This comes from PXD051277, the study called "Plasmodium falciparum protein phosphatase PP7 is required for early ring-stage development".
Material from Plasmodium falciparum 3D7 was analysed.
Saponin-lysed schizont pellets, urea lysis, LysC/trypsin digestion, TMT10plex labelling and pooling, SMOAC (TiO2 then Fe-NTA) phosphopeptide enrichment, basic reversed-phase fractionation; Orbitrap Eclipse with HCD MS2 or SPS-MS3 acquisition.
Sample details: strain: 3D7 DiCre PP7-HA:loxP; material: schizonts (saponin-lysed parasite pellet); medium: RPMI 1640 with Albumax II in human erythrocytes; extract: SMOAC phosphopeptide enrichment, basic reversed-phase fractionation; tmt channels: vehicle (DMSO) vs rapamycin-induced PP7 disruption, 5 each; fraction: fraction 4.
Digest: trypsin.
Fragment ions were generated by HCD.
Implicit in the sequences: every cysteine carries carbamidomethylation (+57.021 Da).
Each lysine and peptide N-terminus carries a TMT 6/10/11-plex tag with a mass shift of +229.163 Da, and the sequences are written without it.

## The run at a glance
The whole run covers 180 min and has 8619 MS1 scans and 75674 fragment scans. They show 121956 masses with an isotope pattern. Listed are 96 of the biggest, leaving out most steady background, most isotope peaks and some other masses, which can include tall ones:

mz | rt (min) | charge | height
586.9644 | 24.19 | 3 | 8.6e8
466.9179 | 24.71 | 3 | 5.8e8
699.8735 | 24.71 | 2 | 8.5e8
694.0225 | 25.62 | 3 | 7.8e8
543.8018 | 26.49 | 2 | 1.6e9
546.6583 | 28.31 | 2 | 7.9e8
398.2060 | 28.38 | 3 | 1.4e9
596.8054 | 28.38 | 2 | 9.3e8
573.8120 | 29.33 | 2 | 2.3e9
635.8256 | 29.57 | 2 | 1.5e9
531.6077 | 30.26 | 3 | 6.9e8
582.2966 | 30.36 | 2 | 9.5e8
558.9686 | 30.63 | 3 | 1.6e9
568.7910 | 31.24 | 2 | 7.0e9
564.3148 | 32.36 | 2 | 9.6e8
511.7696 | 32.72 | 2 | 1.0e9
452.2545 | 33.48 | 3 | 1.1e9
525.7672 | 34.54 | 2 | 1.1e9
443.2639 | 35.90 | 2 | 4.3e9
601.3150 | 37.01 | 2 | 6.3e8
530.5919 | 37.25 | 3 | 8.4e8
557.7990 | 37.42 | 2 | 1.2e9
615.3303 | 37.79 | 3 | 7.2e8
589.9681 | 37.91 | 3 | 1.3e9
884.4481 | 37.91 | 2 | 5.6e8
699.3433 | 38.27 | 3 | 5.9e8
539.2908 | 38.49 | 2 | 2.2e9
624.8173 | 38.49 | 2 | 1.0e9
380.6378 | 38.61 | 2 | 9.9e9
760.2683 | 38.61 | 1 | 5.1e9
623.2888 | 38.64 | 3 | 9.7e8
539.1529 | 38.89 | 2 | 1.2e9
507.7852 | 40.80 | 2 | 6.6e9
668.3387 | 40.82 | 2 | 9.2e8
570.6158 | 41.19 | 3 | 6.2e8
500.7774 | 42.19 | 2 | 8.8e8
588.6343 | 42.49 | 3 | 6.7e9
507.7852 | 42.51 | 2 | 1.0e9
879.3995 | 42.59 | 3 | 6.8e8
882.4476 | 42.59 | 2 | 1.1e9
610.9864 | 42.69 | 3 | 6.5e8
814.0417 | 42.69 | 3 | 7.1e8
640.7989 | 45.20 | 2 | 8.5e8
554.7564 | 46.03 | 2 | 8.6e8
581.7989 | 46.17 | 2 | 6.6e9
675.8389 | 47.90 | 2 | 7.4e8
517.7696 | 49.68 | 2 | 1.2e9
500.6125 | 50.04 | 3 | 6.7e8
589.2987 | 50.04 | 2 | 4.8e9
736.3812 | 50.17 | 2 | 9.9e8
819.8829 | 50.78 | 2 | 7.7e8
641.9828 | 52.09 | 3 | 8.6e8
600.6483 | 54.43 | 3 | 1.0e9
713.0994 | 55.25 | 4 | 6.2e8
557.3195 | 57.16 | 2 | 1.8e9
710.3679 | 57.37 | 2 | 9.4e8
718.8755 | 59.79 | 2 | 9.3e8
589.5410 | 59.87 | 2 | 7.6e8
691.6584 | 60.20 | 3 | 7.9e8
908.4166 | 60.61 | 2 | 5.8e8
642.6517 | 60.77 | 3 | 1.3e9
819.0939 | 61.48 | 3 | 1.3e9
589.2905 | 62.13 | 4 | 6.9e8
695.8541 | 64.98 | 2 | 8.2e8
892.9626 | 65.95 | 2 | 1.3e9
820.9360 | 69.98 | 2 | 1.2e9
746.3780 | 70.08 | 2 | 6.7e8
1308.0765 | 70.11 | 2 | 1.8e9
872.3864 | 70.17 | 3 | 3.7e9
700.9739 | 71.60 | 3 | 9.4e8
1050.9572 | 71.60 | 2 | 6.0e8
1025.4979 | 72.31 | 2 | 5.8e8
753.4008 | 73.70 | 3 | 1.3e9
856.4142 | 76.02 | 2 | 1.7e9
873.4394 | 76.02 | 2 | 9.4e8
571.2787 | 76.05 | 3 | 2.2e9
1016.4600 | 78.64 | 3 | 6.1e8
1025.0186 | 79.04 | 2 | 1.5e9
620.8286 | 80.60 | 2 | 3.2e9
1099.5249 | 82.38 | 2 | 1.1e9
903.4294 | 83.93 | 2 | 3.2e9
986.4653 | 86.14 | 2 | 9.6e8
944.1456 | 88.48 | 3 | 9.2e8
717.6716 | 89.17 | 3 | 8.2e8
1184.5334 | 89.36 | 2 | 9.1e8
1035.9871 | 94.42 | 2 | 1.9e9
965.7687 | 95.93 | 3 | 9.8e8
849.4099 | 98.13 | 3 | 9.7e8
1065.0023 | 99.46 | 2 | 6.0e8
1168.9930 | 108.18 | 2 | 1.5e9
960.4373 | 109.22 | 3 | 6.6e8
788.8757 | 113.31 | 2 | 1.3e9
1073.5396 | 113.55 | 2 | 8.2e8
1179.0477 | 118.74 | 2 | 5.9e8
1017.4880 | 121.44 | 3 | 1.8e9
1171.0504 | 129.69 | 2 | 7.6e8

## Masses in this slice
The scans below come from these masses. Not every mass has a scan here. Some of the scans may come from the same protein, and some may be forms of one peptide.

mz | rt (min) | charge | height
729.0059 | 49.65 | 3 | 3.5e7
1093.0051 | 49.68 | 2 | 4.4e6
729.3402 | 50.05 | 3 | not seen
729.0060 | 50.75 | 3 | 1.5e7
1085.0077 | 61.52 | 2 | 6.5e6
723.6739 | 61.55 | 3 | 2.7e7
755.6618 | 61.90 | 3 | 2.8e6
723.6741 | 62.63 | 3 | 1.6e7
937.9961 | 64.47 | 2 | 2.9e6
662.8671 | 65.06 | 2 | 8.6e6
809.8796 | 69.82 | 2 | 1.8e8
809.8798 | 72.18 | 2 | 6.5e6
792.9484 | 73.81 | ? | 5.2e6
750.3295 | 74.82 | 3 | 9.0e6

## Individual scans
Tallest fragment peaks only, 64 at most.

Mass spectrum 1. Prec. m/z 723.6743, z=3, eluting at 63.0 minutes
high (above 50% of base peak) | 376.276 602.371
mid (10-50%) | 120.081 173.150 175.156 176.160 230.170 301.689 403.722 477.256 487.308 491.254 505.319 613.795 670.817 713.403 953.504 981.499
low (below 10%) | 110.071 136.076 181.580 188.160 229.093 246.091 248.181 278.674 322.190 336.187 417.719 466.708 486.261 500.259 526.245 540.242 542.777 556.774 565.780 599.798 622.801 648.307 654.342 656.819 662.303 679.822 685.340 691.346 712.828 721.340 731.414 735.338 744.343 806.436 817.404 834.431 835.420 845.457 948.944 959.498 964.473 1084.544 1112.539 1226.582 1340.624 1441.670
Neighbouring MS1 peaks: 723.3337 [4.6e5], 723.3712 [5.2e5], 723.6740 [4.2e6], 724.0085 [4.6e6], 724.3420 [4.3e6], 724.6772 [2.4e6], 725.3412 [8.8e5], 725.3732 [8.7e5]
Suggested sequence: S(+79.97)RESYFMNNEPEK 80%; or SRES(+79.97)YFMNNEPEK 20%
Fragment ions, assuming the first: 376.276 = y1, 505.319 = y2, 602.371 = y3, 301.689 = y3++, 731.414 = y4, 845.457 = y5, 959.498 = y6, 466.708 = b5++, 540.242 = b6++, 487.308 = y2-H2O, 713.403 = y4-H2O, 336.187 = b4-H3PO4++, 834.431 = b5-H3PO4, 417.719 = b5-H3PO4++, 981.499 = b6-H3PO4, 491.254 = b6-H3PO4++, 1112.539 = b7-H3PO4, 556.774 = b7-H3PO4++, 1226.582 = b8-H3PO4, 613.795 = b8-H3PO4++, 1340.624 = b9-H3PO4, 670.817 = b9-H3PO4++, 735.338 = b10-H3PO4++, 229.093 = NN internal, 246.091 = MN internal, 120.081 = immonium F, 136.076 = immonium Y, 230.170 = tag ion

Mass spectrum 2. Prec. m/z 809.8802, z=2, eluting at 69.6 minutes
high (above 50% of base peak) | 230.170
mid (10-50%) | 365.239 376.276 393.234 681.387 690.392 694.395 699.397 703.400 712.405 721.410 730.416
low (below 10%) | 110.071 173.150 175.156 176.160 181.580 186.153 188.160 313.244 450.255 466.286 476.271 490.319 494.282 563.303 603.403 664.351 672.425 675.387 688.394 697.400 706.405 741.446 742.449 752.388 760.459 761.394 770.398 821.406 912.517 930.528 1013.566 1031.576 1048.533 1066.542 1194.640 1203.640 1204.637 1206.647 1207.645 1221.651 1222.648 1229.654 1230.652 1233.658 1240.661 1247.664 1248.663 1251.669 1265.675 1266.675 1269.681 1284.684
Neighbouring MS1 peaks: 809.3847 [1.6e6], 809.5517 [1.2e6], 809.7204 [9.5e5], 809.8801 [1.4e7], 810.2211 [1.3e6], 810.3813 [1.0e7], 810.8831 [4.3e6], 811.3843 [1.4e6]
Suggested sequence: YTS(+79.97)TSS(+79.97)LNK 70%; or YTSTS(+79.97)S(+79.97)LNK 15%; or YTST(+79.97)SS(+79.97)LNK 10%
Fragment ions, assuming the first: 376.276 = y1, 490.319 = y2, 603.403 = y3, 770.398 = y4, 393.234 = b1, 494.282 = b2, 672.425 = y4-H3PO4, 752.388 = y4-H2O, 476.271 = b2-H2O, 563.303 = b3-H3PO4, 664.351 = b4-H3PO4, 365.239 = a1, 466.286 = a2, 230.170 = tag ion

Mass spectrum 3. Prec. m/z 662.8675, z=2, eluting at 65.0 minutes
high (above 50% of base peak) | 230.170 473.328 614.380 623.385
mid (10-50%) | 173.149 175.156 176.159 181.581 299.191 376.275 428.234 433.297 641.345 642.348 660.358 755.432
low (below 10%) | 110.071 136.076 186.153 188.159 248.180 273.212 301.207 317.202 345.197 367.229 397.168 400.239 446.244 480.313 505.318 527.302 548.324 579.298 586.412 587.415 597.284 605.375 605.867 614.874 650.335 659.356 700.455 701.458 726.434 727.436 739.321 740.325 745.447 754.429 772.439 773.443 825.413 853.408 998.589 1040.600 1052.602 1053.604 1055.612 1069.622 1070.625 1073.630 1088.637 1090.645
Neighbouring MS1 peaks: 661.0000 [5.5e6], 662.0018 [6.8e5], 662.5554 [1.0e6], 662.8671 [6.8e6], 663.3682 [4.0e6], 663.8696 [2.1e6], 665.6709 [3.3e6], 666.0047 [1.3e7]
Suggested sequence: S(+79.97)EVNIPK 99%
Fragment ions: 376.275 = y1, 473.328 = y2, 586.412 = y3, 700.455 = y4, 397.168 = b1, 739.321 = b4, 428.234 = b2-H3PO4, 527.302 = b3-H3PO4, 641.345 = b4-H3PO4, 754.429 = b5-H3PO4, 597.284 = a3, 230.170 = tag ion

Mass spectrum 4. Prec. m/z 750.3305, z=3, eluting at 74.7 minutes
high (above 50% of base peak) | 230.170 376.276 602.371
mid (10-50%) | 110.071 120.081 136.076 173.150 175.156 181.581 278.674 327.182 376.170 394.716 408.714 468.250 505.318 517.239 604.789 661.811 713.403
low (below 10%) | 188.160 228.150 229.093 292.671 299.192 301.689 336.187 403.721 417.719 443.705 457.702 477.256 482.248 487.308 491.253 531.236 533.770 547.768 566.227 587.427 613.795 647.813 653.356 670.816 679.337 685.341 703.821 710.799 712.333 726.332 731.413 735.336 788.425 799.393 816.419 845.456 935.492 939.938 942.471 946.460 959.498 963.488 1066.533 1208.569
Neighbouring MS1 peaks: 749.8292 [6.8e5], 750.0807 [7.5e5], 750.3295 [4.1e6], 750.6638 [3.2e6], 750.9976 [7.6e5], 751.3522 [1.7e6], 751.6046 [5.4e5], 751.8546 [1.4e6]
Suggested sequence: S(+79.97)RES(+79.97)YFMNNEPEK 55%; or S(+79.97)RESY(+79.97)FMNNEPEK 40%
Fragment ions, assuming the first: 376.276 = y1, 505.318 = y2, 602.371 = y3, 301.689 = y3++, 731.413 = y4, 845.456 = y5, 959.498 = y6, 487.308 = y2-H2O, 713.403 = y4-H2O, 942.471 = y6-NH3, 228.150 = b2-H3PO4++, 292.671 = b3-H3PO4++, 376.170 = b4-H3PO4++, 457.702 = b5-H3PO4++, 531.236 = b6-H3PO4++, 710.799 = b9-H3PO4++, 229.093 = NN internal, 120.081 = immonium F, 136.076 = immonium Y, 230.170 = tag ion

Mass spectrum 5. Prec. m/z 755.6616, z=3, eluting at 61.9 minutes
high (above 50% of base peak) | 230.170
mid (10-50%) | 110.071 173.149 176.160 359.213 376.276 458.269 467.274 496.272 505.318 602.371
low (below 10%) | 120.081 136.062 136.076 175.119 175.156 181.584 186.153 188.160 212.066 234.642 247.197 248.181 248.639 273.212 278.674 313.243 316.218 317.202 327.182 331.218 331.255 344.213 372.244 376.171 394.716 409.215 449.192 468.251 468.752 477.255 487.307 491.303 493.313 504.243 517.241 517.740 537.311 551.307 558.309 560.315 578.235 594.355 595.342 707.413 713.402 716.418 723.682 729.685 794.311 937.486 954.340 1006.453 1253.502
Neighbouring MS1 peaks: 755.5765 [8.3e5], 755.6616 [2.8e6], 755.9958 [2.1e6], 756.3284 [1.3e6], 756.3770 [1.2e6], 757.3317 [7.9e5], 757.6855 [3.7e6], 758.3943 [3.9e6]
Suggested sequence: SRES(+79.97)Y(+79.97)FM(+15.99)NNEPEK 80%; or S(+79.97)RES(+79.97)YFM(+15.99)NNEPEK 10%
Fragment ions, assuming the first: 376.276 = y1, 505.318 = y2, 602.371 = y3, 317.202 = b1, 487.307 = y2-H2O, 713.402 = y4-H2O, 376.171 = b4-H2O++, 120.081 = immonium F, 136.076 = immonium Y, 230.170 = tag ion

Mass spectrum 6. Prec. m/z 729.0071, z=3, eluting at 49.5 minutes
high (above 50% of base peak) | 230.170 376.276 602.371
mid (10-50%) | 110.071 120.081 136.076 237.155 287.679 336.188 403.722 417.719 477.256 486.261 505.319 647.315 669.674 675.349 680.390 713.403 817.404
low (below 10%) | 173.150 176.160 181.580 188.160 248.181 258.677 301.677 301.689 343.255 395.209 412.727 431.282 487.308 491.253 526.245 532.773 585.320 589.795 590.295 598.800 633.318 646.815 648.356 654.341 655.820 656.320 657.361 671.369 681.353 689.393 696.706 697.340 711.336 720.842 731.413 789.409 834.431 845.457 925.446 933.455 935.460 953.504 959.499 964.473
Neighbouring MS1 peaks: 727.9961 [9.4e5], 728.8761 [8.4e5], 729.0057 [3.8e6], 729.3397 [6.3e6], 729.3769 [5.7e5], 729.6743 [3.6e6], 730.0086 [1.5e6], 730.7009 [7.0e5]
Suggested sequence: SRES(+79.97)YFM(+15.99)NNEPEK 99%
Fragment ions: 376.276 = y1, 505.319 = y2, 602.371 = y3, 301.689 = y3++, 731.413 = y4, 845.457 = y5, 959.499 = y6, 237.155 = b2++, 301.677 = b3++, 487.308 = y2-H2O, 713.403 = y4-H2O, 585.320 = b3-NH3, 671.369 = b4-H3PO4, 336.188 = b4-H3PO4++, 834.431 = b5-H3PO4, 417.719 = b5-H3PO4++, 491.253 = b6-H3PO4++, 120.081 = immonium F, 136.076 = immonium Y, 230.170 = tag ion

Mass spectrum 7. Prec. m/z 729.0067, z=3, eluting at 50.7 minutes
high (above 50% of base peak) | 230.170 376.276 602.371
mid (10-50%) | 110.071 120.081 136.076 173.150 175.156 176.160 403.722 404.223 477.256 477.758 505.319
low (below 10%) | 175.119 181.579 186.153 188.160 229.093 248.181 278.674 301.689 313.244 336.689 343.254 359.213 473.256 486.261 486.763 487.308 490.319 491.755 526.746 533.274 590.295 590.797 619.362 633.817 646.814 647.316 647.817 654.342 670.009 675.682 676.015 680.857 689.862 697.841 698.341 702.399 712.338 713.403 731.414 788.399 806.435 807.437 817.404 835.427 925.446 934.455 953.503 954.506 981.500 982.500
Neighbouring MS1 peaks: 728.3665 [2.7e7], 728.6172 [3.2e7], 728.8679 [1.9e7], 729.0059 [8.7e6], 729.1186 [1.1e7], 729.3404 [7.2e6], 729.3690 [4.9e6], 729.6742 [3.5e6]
Same precursor as scan 6. A modification may sit on another residue here, which would move the fragments between the two sites. Recurring here: that scan's y1, y2, y3, y3++ and y4.
Suggested sequence: SRESY(+79.97)FM(+15.99)NNEPEK 50%; or SRES(+79.97)YFM(+15.99)NNEPEK 30%
Fragment ions, assuming the first: 376.276 = y1, 505.319 = y2, 602.371 = y3, 301.689 = y3++, 731.414 = y4, 487.308 = y2-H2O, 713.403 = y4-H2O, 120.081 = immonium F, 136.076 = immonium Y, 230.170 = tag ion

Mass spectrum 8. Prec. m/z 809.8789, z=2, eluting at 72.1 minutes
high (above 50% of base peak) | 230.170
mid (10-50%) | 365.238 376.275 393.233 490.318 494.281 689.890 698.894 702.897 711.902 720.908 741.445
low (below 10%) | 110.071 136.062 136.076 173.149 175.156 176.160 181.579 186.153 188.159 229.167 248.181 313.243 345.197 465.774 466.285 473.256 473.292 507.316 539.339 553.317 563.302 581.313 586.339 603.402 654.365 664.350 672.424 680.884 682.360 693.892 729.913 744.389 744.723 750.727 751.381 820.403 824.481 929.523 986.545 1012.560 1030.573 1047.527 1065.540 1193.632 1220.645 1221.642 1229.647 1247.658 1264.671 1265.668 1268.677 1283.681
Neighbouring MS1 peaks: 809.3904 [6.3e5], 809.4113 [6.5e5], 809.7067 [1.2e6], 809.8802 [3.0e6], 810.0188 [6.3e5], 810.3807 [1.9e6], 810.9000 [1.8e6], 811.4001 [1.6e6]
Suggested sequence: YTSTS(+79.97)S(+79.97)LNK 95%
Fragment ions: 376.275 = y1, 490.318 = y2, 603.402 = y3, 393.233 = b1, 494.281 = b2, 581.313 = b3, 682.360 = b4, 473.292 = y2-NH3, 672.424 = y4-H3PO4, 563.302 = b3-H2O, 664.350 = b4-H2O, 751.381 = b5-H3PO4, 365.238 = a1, 466.285 = a2, 553.317 = a3, 654.365 = a4, 136.076 = immonium Y, 230.170 = tag ion

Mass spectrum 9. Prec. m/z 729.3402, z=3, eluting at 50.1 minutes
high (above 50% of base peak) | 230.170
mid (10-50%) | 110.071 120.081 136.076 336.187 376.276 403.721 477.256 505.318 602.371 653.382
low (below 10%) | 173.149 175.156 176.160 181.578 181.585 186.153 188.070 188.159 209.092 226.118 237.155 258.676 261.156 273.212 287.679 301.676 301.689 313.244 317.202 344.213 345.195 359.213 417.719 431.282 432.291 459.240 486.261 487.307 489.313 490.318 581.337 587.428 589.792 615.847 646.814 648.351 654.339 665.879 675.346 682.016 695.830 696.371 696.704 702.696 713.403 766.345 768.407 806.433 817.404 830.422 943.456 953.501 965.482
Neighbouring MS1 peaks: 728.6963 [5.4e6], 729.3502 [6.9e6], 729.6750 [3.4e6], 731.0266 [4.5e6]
Suggested sequence: SRES(+79.97)YFM(+15.99)NNEPEK with an M+1 precursor 70%
Fragment ions: 376.276 = y1, 505.318 = y2, 602.371 = y3, 301.689 = y3++, 317.202 = b1, 237.155 = b2++, 301.676 = b3++, 487.307 = y2-H2O, 713.403 = y4-H2O, 336.187 = b4-H3PO4++, 417.719 = b5-H3PO4++, 120.081 = immonium F, 136.076 = immonium Y, 230.170 = tag ion

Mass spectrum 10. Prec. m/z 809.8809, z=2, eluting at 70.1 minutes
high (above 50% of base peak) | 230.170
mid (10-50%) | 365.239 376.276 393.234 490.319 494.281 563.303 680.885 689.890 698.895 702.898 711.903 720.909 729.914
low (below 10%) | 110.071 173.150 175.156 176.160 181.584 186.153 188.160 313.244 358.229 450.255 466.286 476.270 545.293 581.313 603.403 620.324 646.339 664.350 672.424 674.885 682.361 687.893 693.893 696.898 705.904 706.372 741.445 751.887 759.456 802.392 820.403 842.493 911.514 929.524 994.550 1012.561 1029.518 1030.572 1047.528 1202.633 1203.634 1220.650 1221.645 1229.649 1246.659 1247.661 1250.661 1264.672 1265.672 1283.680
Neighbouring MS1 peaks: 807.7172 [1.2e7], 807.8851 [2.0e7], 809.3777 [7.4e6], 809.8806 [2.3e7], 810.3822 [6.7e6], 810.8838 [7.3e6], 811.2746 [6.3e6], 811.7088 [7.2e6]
Suggested sequence: YTST(+79.97)SS(+79.97)LNK 50%; or YTSTS(+79.97)S(+79.97)LNK 30%; or YTS(+79.97)TSS(+79.97)LNK 10%; or YTST(+79.97)S(+79.97)SLNK 5%
Fragment ions, assuming the first: 376.276 = y1, 490.319 = y2, 603.403 = y3, 393.234 = b1, 494.281 = b2, 581.313 = b3, 672.424 = y4-H3PO4, 759.456 = y5-H3PO4, 476.270 = b2-H2O, 563.303 = b3-H2O, 664.350 = b4-H3PO4, 365.239 = a1, 466.286 = a2, 230.170 = tag ion

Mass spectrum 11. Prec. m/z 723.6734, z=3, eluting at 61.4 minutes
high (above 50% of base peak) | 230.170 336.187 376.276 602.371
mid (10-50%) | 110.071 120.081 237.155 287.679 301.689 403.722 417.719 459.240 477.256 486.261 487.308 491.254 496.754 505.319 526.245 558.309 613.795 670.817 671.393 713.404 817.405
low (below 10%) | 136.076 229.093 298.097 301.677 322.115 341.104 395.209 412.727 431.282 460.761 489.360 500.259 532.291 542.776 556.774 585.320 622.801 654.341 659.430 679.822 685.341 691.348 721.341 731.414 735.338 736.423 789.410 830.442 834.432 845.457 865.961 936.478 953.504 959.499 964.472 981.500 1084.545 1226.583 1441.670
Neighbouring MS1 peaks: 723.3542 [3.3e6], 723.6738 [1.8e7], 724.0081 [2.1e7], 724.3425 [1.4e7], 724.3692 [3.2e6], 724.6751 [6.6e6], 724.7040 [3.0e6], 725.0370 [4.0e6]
Compared with scan 6, the neutral mass is about 16.00 Da lighter. The peaks in common include that scan's b3++, y1, y2, y3, y3++, y4, y5 and y6.
Suggested sequence: SRES(+79.97)YFMNNEPEK 98%
Fragment ions: 376.276 = y1, 505.319 = y2, 602.371 = y3, 301.689 = y3++, 731.414 = y4, 845.457 = y5, 959.499 = y6, 237.155 = b2++, 301.677 = b3++, 487.308 = y2-H2O, 713.404 = y4-H2O, 585.320 = b3-NH3, 336.187 = b4-H3PO4++, 834.432 = b5-H3PO4, 417.719 = b5-H3PO4++, 981.500 = b6-H3PO4, 491.254 = b6-H3PO4++, 556.774 = b7-H3PO4++, 1226.583 = b8-H3PO4, 613.795 = b8-H3PO4++, 670.817 = b9-H3PO4++, 735.338 = b10-H3PO4++, 229.093 = NN internal, 120.081 = immonium F, 136.076 = immonium Y, 230.170 = tag ion

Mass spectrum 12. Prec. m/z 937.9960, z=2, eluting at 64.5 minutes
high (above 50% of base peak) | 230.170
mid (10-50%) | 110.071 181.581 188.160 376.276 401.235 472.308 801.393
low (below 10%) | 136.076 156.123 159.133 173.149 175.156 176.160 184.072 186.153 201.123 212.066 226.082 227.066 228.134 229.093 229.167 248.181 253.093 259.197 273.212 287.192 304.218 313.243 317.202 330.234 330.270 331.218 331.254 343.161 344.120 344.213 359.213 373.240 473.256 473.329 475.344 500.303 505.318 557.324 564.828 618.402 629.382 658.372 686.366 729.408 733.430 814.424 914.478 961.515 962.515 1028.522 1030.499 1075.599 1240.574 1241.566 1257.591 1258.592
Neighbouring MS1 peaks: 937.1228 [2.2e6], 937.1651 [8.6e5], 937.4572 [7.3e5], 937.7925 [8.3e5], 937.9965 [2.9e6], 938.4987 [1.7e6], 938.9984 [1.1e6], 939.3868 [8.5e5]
Suggested sequence: GNVGEDINNDIEK 99%
Fragment ions: 376.276 = y1, 505.318 = y2, 618.402 = y3, 733.430 = y4, 961.515 = y6, 287.192 = b1, 401.235 = b2, 500.303 = b3, 557.324 = b4, 686.366 = b5, 801.393 = b6, 914.478 = b7, 1028.522 = b8, 1257.591 = b10, 1240.574 = b10-NH3, 259.197 = a1, 373.240 = a2, 472.308 = a3, 658.372 = a5, 343.161 = DIN internal, 344.120 = NND internal, 230.170 = tag ion

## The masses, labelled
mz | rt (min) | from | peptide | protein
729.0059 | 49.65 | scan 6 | SRES(+79.97)YFM(+15.99)NNEPEK | Alpha/beta-hydrolase, putative (A0A5K1K859)
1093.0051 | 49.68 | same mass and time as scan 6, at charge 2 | SRES(+79.97)YFM(+15.99)NNEPEK | Alpha/beta-hydrolase, putative (A0A5K1K859)
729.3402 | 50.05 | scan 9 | SRES(+79.97)YFM(+15.99)NNEPEK with an M+1 precursor (uncertain) | Alpha/beta-hydrolase, putative (A0A5K1K859), if the peptide is right
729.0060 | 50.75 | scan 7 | SRESY(+79.97)FM(+15.99)NNEPEK (site uncertain) | Alpha/beta-hydrolase, putative (A0A5K1K859)
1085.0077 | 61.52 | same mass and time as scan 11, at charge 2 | SRES(+79.97)YFMNNEPEK | Alpha/beta-hydrolase, putative (A0A5K1K859)
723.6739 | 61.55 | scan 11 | SRES(+79.97)YFMNNEPEK | Alpha/beta-hydrolase, putative (A0A5K1K859)
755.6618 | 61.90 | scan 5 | SRES(+79.97)Y(+79.97)FM(+15.99)NNEPEK (site uncertain) | Alpha/beta-hydrolase, putative (A0A5K1K859)
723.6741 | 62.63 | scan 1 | S(+79.97)RESYFMNNEPEK (site uncertain) | Alpha/beta-hydrolase, putative (A0A5K1K859)
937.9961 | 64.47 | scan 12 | GNVGEDINNDIEK | Alpha/beta-hydrolase, putative (A0A5K1K859)
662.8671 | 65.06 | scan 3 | S(+79.97)EVNIPK | Alpha/beta-hydrolase, putative (A0A5K1K859)
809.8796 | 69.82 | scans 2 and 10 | YTS(+79.97)TSS(+79.97)LNK (site uncertain) | Alpha/beta-hydrolase, putative (A0A5K1K859)
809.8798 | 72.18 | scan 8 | YTSTS(+79.97)S(+79.97)LNK | Alpha/beta-hydrolase, putative (A0A5K1K859)
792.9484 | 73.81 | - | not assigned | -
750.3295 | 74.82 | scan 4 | S(+79.97)RES(+79.97)YFMNNEPEK (site uncertain) | Alpha/beta-hydrolase, putative (A0A5K1K859)

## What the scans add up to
- Scans 1, 2, 3, 4, 5, 6, 7, 8, 10, 11 and 12: 4 peptides of Alpha/beta-hydrolase, putative (PF3D7_1328500, A0A5K1K859). These scans cover residues 224-236, 248-263 and 282-294 of its 1004 residues. Scan 9 may belong here too.